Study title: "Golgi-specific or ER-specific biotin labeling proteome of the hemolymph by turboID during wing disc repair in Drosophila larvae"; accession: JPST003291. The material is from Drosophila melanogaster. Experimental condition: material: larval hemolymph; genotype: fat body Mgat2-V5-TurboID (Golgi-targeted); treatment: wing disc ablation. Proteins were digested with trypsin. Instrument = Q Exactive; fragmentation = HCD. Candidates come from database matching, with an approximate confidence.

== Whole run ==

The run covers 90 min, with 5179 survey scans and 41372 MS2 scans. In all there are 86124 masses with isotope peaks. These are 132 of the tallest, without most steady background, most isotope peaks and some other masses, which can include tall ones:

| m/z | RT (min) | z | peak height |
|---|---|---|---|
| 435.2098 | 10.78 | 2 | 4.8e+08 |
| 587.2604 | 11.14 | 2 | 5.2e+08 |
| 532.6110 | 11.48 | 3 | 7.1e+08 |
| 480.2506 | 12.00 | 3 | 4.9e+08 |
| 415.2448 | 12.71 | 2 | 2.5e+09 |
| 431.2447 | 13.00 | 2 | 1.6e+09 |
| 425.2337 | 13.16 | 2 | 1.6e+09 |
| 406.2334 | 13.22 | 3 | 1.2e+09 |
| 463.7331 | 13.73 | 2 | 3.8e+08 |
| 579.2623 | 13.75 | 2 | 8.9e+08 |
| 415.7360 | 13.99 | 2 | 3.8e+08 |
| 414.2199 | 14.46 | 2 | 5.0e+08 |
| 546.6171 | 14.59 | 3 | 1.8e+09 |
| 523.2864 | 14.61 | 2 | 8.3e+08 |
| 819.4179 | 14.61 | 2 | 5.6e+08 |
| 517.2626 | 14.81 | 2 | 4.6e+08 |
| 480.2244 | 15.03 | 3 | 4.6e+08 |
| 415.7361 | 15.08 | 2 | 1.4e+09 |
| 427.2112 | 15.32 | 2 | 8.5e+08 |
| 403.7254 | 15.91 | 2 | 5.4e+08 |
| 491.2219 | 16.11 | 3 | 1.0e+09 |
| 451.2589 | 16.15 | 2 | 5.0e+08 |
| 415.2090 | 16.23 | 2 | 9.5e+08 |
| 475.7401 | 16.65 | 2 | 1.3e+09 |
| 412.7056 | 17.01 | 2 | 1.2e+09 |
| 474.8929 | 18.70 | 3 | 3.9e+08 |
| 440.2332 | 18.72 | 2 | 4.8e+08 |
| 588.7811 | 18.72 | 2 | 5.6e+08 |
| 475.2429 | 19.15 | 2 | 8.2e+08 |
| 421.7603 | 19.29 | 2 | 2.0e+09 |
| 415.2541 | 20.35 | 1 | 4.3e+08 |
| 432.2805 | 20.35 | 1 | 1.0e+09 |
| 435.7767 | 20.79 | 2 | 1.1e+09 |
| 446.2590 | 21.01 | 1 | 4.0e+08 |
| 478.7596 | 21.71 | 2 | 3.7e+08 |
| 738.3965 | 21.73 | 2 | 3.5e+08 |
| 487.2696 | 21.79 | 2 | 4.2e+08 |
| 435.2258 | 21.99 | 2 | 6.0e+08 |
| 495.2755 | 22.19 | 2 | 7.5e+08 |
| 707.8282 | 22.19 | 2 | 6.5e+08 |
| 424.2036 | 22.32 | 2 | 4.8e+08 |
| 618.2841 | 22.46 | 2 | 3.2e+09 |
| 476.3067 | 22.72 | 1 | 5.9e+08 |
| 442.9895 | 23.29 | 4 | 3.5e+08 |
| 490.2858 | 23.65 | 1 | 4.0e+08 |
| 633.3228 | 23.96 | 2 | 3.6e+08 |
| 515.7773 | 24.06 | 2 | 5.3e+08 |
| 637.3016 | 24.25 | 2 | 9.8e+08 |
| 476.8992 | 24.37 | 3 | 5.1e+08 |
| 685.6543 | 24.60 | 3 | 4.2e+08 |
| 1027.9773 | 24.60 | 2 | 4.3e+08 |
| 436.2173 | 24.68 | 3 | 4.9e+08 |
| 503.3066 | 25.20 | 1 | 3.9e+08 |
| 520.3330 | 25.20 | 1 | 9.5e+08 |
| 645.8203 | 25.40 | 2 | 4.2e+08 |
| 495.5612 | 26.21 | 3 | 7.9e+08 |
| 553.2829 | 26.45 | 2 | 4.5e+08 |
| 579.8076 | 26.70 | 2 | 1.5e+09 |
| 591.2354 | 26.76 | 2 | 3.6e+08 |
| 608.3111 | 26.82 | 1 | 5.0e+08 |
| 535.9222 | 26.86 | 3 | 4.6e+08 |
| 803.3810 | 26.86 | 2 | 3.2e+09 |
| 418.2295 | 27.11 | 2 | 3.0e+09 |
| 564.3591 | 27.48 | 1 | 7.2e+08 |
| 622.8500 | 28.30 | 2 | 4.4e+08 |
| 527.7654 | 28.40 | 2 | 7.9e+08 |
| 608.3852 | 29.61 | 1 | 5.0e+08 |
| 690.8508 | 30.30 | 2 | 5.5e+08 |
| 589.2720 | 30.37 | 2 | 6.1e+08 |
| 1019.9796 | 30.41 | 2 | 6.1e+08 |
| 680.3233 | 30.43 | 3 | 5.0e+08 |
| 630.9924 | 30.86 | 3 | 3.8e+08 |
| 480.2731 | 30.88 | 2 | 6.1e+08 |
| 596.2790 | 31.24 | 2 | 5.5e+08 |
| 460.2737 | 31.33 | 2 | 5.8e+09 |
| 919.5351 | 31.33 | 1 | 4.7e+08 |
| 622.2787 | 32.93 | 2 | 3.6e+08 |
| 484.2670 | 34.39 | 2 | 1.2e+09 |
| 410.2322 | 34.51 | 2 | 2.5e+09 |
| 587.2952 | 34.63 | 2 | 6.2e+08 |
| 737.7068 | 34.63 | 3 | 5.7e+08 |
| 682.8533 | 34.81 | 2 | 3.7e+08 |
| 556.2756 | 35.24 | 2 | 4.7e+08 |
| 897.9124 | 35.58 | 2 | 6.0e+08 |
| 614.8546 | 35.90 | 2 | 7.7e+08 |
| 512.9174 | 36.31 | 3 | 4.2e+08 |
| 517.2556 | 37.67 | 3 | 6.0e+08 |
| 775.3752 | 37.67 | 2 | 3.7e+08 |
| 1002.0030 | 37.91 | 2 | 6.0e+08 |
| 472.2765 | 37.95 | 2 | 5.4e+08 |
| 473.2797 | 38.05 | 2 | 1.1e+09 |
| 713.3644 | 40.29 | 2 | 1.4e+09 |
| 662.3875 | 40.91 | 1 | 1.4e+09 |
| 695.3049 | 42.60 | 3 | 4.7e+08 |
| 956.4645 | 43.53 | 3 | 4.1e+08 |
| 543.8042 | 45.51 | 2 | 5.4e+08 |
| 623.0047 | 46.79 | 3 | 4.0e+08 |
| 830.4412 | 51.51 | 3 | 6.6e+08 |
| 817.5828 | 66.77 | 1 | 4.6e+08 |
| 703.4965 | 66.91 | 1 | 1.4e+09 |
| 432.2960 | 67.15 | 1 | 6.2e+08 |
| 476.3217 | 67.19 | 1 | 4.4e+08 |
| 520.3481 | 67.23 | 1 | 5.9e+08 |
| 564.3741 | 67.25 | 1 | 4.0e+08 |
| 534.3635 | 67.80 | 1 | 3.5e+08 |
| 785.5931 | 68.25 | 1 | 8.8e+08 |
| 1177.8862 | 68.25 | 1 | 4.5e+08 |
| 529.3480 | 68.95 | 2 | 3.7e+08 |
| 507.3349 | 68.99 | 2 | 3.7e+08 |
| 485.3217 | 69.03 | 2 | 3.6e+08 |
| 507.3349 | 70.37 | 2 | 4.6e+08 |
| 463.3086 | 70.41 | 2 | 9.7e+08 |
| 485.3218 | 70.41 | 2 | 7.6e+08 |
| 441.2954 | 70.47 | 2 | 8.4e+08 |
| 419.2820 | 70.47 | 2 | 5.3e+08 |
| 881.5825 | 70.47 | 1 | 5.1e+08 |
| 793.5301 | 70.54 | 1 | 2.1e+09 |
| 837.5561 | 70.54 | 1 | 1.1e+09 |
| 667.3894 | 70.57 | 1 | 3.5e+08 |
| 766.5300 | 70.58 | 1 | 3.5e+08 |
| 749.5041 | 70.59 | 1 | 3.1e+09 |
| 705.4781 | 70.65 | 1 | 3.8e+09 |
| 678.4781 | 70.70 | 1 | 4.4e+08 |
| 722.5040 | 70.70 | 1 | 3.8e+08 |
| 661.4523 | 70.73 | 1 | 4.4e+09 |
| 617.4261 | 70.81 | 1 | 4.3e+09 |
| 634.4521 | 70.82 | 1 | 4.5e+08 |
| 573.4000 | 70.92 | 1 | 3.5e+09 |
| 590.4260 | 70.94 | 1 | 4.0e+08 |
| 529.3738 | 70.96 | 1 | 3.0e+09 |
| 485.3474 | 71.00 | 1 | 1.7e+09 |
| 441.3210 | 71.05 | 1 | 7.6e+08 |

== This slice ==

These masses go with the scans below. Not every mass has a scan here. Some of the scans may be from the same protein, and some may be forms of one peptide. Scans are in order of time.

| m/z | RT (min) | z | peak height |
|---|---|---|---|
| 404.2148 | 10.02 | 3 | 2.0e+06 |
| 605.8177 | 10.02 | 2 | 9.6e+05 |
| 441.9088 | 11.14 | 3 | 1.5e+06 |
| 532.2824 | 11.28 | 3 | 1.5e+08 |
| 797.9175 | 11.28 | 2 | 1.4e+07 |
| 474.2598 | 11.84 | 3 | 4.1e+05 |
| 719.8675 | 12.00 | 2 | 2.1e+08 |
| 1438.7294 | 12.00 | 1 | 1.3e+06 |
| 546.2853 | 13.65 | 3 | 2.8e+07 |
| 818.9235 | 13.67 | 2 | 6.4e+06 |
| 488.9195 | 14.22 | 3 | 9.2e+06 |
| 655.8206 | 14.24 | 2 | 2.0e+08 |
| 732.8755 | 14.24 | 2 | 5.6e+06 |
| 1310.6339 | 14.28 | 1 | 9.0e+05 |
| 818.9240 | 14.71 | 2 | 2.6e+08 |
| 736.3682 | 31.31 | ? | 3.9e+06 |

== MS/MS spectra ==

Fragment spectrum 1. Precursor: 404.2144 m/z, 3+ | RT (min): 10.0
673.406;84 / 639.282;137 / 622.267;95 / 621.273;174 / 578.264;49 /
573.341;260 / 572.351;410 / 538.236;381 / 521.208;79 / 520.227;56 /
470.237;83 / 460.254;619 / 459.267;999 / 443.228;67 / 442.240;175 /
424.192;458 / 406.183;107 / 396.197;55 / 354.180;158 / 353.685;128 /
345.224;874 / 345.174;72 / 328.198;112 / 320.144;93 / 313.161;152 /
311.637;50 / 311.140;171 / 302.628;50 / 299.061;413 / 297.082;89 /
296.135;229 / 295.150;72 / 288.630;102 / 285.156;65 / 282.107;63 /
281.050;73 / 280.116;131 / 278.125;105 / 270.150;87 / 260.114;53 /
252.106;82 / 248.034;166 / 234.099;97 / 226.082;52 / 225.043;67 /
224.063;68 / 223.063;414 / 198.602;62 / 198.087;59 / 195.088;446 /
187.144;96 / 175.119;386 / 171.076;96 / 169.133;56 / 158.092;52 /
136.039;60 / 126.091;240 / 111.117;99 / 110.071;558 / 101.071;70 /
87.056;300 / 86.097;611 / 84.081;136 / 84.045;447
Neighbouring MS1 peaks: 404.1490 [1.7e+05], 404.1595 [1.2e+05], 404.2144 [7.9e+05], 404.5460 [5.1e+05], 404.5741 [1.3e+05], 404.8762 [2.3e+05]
Likeliest peptide: HGTQNTINK(ac)R
Certainty: confident
Fragment annotation:
84.045,imm. Q-NH3
86.097,imm. L/I
87.056,imm. N
101.071,imm. Q
110.071,imm. H
126.091,imm. K(ac)-NH3
158.092,y1-NH3
175.119,y1
195.088,b2
278.125,b3-H2O
285.156,internal NK(ac)
296.135,b3
311.140,b6-H2O++
320.144,b6++
328.198,y2-NH3
345.224,y2
396.197,a4
406.183,b4-H2O
424.192,b4
442.240,y3-NH3
459.267,y3
520.227,b5-H2O
521.208,b5-NH3
538.236,b5
572.351,y4
621.273,b6-H2O
639.282,b6

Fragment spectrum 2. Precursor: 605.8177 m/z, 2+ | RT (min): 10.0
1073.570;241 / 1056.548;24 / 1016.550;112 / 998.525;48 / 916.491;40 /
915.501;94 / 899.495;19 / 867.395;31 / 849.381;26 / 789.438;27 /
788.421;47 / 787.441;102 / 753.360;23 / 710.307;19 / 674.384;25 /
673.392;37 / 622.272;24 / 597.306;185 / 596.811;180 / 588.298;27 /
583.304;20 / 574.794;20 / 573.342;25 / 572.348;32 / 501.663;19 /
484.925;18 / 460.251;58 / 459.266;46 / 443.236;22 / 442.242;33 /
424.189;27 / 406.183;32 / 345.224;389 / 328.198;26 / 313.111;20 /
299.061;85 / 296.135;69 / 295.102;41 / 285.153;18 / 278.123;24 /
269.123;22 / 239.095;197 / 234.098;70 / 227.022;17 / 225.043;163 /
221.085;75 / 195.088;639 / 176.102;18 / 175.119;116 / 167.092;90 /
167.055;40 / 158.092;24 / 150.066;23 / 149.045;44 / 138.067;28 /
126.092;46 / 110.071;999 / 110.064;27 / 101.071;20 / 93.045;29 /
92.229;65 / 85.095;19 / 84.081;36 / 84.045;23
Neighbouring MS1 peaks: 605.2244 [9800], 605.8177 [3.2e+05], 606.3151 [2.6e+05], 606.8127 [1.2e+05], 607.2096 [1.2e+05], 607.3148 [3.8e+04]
Same neutral mass as scan 1, in a different charge state and at about the same time. Shared peaks include scan 1's b2, b3, b4, y1, y2, y3 and y4.
Likeliest peptide: HGTQNTINK(ac)R
Certainty: confident
Fragment annotation:
84.045,imm. Q-NH3
101.071,imm. Q
110.071,imm. H
126.092,imm. K(ac)-NH3
158.092,y1-NH3
167.092,a2
175.119,y1
195.088,b2
278.123,b3-H2O
285.153,internal NK(ac)
296.135,b3
328.198,y2-NH3
345.224,y2
406.183,b4-H2O
424.189,b4
442.242,y3-NH3
459.266,y3
572.348,y4
596.811,parent-H2O++
597.306,parent-NH3++
673.392,y5
787.441,y6
849.381,b8-NH3
915.501,y7
998.525,y8-H2O
1016.550,y8
1056.548,y9-NH3
1073.570,y9

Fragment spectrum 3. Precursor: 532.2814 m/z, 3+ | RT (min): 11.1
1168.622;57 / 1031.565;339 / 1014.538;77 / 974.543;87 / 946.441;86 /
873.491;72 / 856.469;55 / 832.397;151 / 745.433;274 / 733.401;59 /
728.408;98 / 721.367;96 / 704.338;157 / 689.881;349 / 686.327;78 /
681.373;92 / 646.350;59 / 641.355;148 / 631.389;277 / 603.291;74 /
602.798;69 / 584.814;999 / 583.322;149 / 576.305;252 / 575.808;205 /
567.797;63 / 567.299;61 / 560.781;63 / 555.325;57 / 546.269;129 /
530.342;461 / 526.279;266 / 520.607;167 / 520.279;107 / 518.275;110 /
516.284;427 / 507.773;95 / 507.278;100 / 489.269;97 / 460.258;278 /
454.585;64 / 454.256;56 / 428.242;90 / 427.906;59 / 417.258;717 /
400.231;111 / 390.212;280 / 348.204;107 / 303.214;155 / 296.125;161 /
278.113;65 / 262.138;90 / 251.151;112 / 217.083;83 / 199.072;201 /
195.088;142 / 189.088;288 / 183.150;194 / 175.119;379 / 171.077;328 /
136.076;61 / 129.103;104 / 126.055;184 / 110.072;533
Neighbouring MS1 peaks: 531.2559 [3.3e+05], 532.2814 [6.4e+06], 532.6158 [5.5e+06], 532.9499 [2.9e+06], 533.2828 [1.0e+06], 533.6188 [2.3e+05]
Likeliest peptide: ESPLHGTQNTINKR
Certainty: confident
Fragment annotation:
110.072,imm. H
175.119,y1
189.088,a2
195.088,internal HG
199.072,b2-H2O
217.083,b2
251.151,internal LH
296.125,b3-H2O
303.214,y2
348.204,internal PLH
400.231,y3-NH3
417.258,y3
427.906,y11+++
428.242,y7-H2O++
460.258,y12+++
489.269,y13+++
507.278,y9-H2O++
507.773,y9-NH3++
516.284,y9++
526.279,parent-H2O+++
530.342,y4
546.269,b5-H2O
575.808,y10-H2O++
576.305,y10-NH3++
584.814,y10++
603.291,b6-H2O
631.389,y5
641.355,y11++
681.373,y12-NH3++
689.881,y12++
704.338,b7-H2O
728.408,y6-NH3
733.401,y13++
745.433,y6
832.397,b8-H2O
856.469,y7-NH3
873.491,y7
946.441,b9-H2O
974.543,y8
1014.538,y9-NH3
1031.565,y9
1168.622,y10

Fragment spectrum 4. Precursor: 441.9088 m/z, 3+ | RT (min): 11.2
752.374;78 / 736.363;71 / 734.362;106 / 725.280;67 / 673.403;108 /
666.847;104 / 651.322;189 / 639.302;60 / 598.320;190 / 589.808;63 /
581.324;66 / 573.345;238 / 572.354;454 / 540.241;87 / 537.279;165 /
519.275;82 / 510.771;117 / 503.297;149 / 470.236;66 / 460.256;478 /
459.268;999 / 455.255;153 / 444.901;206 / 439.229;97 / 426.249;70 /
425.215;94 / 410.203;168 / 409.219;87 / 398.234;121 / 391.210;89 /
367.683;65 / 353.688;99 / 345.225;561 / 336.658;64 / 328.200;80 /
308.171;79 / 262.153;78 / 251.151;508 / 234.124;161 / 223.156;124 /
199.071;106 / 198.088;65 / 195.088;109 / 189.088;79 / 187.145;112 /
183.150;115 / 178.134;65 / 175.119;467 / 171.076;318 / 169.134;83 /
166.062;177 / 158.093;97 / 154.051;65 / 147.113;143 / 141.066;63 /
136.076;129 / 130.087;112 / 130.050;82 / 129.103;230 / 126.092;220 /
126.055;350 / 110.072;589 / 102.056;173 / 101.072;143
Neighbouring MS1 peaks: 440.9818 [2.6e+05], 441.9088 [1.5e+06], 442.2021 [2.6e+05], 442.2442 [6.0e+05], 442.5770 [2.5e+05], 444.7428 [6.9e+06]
Relative to scan 1, this peptide measures about 113.08 Da heavier. The peaks in common include scan 1's y1, y2, y3 and y4. Moved by the same mass: that scan's b2 to 308.171 (b3 here), b3 to 409.219 (b4 here), b4 to 537.279 (b5 here), b5 to 651.322 (b6 here), b6 to 752.374 (b7 here).
Likeliest peptide: LHGTQNTINK(ac)R
Certainty: confident
Fragment annotation:
101.072,imm. Q
110.072,imm. H
126.092,imm. K(ac)-NH3
158.093,y1-NH3
175.119,y1
195.088,internal HG
223.156,a2
251.151,b2
308.171,b3
328.200,y2-NH3
345.225,y2
367.683,b7-H2O++
391.210,b4-H2O
409.219,b4
459.268,y3
537.279,b5
572.354,y4
651.322,b6
673.403,y5
734.362,b7-H2O
752.374,b7

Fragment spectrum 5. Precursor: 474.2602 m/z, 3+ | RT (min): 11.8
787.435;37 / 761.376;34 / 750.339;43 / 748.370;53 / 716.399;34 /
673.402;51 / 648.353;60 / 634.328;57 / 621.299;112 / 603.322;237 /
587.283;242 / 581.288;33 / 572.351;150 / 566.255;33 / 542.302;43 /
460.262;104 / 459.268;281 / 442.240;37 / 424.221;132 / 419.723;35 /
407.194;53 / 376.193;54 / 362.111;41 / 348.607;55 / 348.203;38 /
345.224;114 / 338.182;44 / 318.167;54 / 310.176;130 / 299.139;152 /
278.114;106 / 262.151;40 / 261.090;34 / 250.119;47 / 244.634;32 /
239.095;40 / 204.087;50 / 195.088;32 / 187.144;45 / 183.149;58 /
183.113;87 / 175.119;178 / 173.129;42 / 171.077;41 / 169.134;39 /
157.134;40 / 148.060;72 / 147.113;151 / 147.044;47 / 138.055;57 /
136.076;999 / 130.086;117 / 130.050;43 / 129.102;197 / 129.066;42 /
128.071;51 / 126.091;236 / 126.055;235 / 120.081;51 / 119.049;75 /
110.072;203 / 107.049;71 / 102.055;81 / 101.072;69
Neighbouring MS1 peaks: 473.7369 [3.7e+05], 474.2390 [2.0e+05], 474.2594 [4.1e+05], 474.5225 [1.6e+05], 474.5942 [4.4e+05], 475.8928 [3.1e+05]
Relative to scan 4, this peptide measures about 97.05 Da heavier. Shared peaks include scan 4's y1, y2, y3, y4 and y5. Shifted by that mass: scan 4's b2 to 348.203 (b3 here), b5 to 634.328 (b6 here), b6 to 748.370 (b7 here).
Likeliest peptide: PLHGTQNTINK(ac)R
Certainty: confident
Fragment annotation:
101.072,imm. Q
110.072,imm. H
126.091,imm. K(ac)-NH3
175.119,y1
183.149,a2
244.634,b5-H2O++
345.224,y2
348.203,b3
442.240,y3-NH3
459.268,y3
572.351,y4
634.328,b6
673.402,y5
748.370,b7
787.435,y6

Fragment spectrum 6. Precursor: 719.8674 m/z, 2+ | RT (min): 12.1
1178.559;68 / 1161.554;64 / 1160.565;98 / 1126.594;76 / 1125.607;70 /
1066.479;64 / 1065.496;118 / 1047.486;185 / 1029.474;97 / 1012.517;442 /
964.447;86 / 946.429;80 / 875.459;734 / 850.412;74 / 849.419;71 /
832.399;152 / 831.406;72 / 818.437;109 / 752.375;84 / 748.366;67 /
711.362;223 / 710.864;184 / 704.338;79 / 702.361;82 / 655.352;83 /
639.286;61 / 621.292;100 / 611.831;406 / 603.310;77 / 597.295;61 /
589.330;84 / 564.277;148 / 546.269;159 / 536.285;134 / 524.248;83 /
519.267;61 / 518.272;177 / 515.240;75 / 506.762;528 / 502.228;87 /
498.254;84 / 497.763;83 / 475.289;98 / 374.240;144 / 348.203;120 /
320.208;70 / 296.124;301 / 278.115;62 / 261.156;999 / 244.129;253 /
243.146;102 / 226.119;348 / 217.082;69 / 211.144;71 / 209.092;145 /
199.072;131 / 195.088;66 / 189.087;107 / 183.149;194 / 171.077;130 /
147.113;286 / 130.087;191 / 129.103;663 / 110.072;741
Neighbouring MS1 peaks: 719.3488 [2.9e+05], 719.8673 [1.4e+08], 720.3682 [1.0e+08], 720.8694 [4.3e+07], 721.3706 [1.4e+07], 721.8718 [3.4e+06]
Relative to scan 3, the neutral mass is about 156.10 Da lighter. The peaks in common include scan 3's b2. Shifted by that mass: that scan's y2 to 147.113 (y1 here), y3 to 261.156 (y2 here), y4 to 374.240 (y3 here), y5 to 475.289 (y4 here), y6 to 589.330 (y5 here).
Likeliest peptide: ESPLHGTQNTINK
Certainty: confident
Fragment annotation:
110.072,imm. H
129.103,y1-H2O
130.087,y1-NH3
147.113,y1
183.149,internal PL-CO
189.087,a2
195.088,internal HG
199.072,b2-H2O
211.144,internal PL
217.082,b2
243.146,y2-H2O
244.129,y2-NH3
261.156,y2
296.124,b3-H2O
348.203,internal PLH
374.240,y3
475.289,y4
498.254,y9-NH3++
506.762,y9++
524.248,b10-H2O++
536.285,a5
546.269,b5-H2O
564.277,b5
589.330,y5
611.831,y11++
655.352,y12++
704.338,b7-H2O
710.864,parent-H2O++
711.362,parent-H2O++ isotope
818.437,y7
832.399,b8-H2O
850.412,b8
875.459,y8
964.447,b9
1012.517,y9
1047.486,b10-H2O
1065.496,b10
1125.607,y10
1160.565,b11-H2O
1161.554,b11-NH3

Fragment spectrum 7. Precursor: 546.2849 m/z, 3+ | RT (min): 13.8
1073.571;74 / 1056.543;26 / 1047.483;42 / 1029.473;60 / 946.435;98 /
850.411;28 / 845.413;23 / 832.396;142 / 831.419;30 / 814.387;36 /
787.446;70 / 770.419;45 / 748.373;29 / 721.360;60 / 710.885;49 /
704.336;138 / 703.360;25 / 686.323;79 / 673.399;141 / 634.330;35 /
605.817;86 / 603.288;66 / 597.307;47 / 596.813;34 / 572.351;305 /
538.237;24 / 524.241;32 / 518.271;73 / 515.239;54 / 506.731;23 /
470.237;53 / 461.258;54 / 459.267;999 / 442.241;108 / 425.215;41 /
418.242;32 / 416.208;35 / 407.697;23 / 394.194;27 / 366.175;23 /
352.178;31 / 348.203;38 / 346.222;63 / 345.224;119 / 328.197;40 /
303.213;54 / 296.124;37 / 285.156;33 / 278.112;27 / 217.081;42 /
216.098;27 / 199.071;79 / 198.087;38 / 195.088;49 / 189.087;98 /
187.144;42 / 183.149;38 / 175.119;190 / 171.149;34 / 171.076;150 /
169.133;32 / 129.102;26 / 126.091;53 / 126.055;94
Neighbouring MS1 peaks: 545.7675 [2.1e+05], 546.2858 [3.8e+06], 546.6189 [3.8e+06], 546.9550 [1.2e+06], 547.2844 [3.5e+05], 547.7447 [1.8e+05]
Against scan 3, this peptide measures about 42.01 Da heavier. Recurring here: that scan's b2 and y1. Shifted by that mass: scan 3's y2 to 345.224, y3 to 459.267, y4 to 572.351, y5 to 673.399, y6 to 787.446.
Likeliest peptide: ESPLHGTQNTINK(ac)R
Certainty: fairly confident
Fragment annotation:
126.091,imm. K(ac)-NH3
175.119,y1
189.087,a2
195.088,internal HG
198.087,internal NT-H2O
199.071,b2-H2O
216.098,internal NT
217.081,b2
285.156,internal NK(ac)
296.124,b3-H2O
328.197,y2-NH3
345.224,y2
348.203,internal PLH
442.241,y3-NH3
459.267,y3
524.241,b10-H2O++
572.351,y4
596.813,y10-H2O++
597.307,y10-NH3++
603.288,b6-H2O
605.817,y10++
634.330,internal PLHGTQ
673.399,y5
704.336,b7-H2O
710.885,y12++
770.419,y6-NH3
787.446,y6
832.396,b8-H2O
850.411,b8
946.435,b9-H2O
1047.483,b10-H2O
1056.543,y9-NH3
1073.571,y9

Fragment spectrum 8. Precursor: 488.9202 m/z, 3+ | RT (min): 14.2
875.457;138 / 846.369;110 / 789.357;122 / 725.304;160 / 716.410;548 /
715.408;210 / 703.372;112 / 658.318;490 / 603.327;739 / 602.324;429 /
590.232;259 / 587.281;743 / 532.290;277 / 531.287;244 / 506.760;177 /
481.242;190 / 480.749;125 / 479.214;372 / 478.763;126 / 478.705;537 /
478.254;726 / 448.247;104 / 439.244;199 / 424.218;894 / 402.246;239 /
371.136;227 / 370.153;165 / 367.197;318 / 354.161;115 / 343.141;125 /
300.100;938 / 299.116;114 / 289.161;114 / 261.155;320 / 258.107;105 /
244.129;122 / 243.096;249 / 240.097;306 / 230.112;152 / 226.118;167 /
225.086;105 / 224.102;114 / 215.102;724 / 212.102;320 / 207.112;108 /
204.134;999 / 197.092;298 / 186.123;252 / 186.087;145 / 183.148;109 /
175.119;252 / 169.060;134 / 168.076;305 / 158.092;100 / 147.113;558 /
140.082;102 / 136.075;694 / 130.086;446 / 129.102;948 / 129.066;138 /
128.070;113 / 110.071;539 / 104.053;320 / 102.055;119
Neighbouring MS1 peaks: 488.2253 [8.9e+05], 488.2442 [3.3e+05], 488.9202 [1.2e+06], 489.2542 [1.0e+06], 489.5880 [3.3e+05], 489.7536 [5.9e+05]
Likeliest peptide: (+26)-ESPLHGTQNTINK
Certainty: tentative
Fragment annotation:
102.055,imm. E
110.071,imm. H
128.070,a1
129.102,y1-H2O
130.086,y1-NH3
147.113,y1
215.102,a2
225.086,b2-H2O
243.096,b2
244.129,y2-NH3
261.155,y2
506.760,y9++
875.457,y8

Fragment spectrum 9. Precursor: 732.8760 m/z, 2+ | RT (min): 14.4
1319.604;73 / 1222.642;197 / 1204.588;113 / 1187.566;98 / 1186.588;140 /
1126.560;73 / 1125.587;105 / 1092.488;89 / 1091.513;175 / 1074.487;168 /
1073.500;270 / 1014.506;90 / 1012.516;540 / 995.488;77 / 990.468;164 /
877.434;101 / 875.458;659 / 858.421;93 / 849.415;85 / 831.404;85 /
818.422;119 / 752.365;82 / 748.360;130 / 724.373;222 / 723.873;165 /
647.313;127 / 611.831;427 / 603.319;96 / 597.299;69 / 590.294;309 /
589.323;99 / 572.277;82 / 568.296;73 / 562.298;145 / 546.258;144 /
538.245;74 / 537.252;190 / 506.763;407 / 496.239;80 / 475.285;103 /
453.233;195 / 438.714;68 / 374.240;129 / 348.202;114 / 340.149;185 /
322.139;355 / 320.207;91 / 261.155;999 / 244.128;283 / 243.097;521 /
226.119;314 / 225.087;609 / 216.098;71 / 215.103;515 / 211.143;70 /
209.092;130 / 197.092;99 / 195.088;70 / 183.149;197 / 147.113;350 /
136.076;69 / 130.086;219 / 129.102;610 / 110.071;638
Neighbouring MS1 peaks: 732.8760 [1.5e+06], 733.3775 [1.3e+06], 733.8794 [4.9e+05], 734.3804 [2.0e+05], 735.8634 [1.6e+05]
Compared with scan 6, the neutral mass is about 26.02 Da heavier. Recurring here: that scan's y3, y4, y5, y8, y9, y9++, y10 and y11++. Moved by the same mass: scan 6's b2 to 243.097, b5 to 590.294, b9 to 990.468, b10 to 1091.513.
Likeliest peptide: (+26)-ESPLHGTQNTINK
Certainty: fairly confident
Fragment annotation:
110.071,imm. H
129.102,y1-H2O
130.086,y1-NH3
147.113,y1
183.149,internal PL-CO
195.088,internal HG
211.143,internal PL
215.103,a2
216.098,internal NT
225.087,b2-H2O
243.097,b2
244.128,y2-NH3
261.155,y2
322.139,b3-H2O
340.149,b3
348.202,internal PLH
374.240,y3
438.714,b8++
453.233,b4
475.285,y4
506.763,y9++
537.252,b10-H2O++
546.258,b10++
562.298,a5
572.277,b5-H2O
589.323,y5
590.294,b5
603.319,y11-NH3++
611.831,y11++
647.313,b6
723.873,parent-H2O++
724.373,parent-H2O++ isotope
748.360,b7
858.421,b8-H2O
875.458,y8
990.468,b9
995.488,y9-NH3
1012.516,y9
1073.500,b10-H2O
1074.487,b10-NH3
1091.513,b10
1125.587,y10
1186.588,b11-H2O
1187.566,b11-NH3
1204.588,b11
1222.642,y11

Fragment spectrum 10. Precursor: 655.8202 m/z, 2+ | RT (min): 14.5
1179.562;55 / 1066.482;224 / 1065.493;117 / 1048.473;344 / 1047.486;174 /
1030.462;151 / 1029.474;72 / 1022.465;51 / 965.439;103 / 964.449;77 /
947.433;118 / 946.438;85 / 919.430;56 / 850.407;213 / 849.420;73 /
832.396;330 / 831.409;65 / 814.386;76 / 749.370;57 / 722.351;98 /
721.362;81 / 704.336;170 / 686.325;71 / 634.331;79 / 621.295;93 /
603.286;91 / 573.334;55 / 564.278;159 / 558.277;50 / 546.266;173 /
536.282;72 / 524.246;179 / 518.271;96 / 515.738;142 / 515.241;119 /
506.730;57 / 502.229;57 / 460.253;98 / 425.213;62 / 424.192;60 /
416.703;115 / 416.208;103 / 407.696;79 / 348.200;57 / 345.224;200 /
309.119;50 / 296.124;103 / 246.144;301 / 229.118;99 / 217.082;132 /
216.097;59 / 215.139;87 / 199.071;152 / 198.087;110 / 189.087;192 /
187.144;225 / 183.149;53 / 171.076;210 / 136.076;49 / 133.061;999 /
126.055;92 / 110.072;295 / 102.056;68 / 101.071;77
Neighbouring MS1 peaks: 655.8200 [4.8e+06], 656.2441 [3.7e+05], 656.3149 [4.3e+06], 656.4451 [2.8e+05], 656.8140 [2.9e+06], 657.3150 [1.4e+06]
Relative to scan 6, the neutral mass is about 128.09 Da lighter. The peaks in common include scan 6's b2, b5, b8, b9 and b10. Moved by the same mass: scan 6's y2 to 133.061 (y1 here), y3 to 246.144 (y2 here).
Likeliest peptide: ESPLHGTQNTIN
Certainty: confident
Fragment annotation:
101.071,imm. Q
102.056,a1
110.072,imm. H
133.061,y1
187.144,internal TI-CO
189.087,a2
198.087,internal NT-H2O
199.071,b2-H2O
215.139,internal TI
216.097,internal NT
217.082,b2
229.118,y2-NH3
246.144,y2
296.124,b3-H2O
348.200,internal PLH
416.703,b8-H2O++
424.192,internal HGTQ
524.246,b10-H2O++
536.282,a5
546.266,b5-H2O
564.278,b5
603.286,b6-H2O
621.295,b6
634.331,internal PLHGTQ
704.336,b7-H2O
722.351,b7
832.396,b8-H2O
850.407,b8
946.438,b9-H2O
964.449,b9
1047.486,b10-H2O
1048.473,b10-NH3
1065.493,b10

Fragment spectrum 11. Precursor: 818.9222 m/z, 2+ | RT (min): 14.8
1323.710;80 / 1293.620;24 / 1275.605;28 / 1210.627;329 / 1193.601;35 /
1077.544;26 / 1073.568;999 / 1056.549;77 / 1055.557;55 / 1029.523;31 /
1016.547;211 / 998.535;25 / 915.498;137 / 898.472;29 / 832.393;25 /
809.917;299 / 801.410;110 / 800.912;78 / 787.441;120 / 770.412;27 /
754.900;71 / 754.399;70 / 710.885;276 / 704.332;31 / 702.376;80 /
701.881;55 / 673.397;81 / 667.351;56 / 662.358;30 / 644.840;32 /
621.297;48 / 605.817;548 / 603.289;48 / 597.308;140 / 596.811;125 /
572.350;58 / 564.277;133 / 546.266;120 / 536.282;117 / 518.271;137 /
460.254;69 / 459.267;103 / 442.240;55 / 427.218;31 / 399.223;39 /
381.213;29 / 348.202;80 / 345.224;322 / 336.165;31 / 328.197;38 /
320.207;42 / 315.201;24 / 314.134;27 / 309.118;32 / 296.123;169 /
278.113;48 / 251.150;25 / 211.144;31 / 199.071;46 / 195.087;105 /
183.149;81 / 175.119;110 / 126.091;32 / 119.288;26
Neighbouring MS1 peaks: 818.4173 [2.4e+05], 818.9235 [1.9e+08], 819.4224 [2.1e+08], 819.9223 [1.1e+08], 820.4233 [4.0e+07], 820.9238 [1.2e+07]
Same neutral mass as scan 7, in a different charge state. Shared peaks include that scan's y2, y3, y4, y5, y6, y9, y10++ and y12++.
Likeliest peptide: ESPLHGTQNTINK(ac)R
Certainty: fairly confident
Fragment annotation:
126.091,imm. K(ac)-NH3
175.119,y1
183.149,internal PL-CO
195.087,internal HG
199.071,b2-H2O
211.144,internal PL
251.150,internal LH
296.123,b3-H2O
314.134,b3
328.197,y2-NH3
345.224,y2
348.202,internal PLH
399.223,a4
427.218,b4
442.240,y3-NH3
459.267,y3
536.282,a5
546.266,b5-H2O
564.277,b5
572.350,y4
596.811,y10-H2O++
597.308,y10-NH3++
603.289,b6-H2O
605.817,y10++
621.297,b6
662.358,y11++
673.397,y5
701.881,y12-H2O++
702.376,y12-NH3++
704.332,b7-H2O
710.885,y12++
754.399,y13++
754.900,y13++ isotope
770.412,y6-NH3
787.441,y6
809.917,parent-H2O++
832.393,b8-H2O
898.472,y7-NH3
915.498,y7
998.535,y8-H2O
1016.547,y8
1055.557,y9-H2O
1056.549,y9-NH3
1073.568,y9
1193.601,y10-NH3
1210.627,y10
1275.605,b12-NH3
1323.710,y11

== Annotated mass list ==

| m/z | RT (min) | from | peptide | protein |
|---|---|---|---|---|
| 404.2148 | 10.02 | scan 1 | HGTQNTINK(ac)R | AVD of Gallus gallus, a contaminant |
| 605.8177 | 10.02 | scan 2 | HGTQNTINK(ac)R | AVD of Gallus gallus, a contaminant |
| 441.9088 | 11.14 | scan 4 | LHGTQNTINK(ac)R | AVD of Gallus gallus, a contaminant |
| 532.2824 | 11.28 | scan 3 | ESPLHGTQNTINKR | AVD of Gallus gallus, a contaminant |
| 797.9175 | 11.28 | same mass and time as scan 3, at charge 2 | ESPLHGTQNTINKR | AVD of Gallus gallus, a contaminant |
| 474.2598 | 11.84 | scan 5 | PLHGTQNTINK(ac)R | AVD of Gallus gallus, a contaminant |
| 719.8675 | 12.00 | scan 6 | ESPLHGTQNTINK | AVD of Gallus gallus, a contaminant |
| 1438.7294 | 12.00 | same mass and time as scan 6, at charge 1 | ESPLHGTQNTINK | AVD of Gallus gallus, a contaminant |
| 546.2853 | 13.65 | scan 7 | ESPLHGTQNTINK(ac)R | AVD of Gallus gallus, a contaminant |
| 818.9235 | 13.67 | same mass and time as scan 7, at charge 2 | ESPLHGTQNTINK(ac)R | AVD of Gallus gallus, a contaminant |
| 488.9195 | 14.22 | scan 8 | (+26)-ESPLHGTQNTINK (only a guess) | AVD of Gallus gallus, a contaminant, if the peptide is right |
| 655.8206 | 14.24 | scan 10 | ESPLHGTQNTIN | AVD of Gallus gallus, a contaminant |
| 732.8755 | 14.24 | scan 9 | (+26)-ESPLHGTQNTINK | AVD of Gallus gallus, a contaminant |
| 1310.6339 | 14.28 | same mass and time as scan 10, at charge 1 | ESPLHGTQNTIN | AVD of Gallus gallus, a contaminant |
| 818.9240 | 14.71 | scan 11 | ESPLHGTQNTINK(ac)R | AVD of Gallus gallus, a contaminant |
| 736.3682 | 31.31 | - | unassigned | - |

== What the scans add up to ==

- Scans 1, 2, 3, 4, 5, 6, 7, 9, 10 and 11: 6 peptides of Avidin (AVD, P02701, Gallus gallus), a common contaminant. These scans cover residues 70-83 of its 152 residues. Scan 8 may belong here too.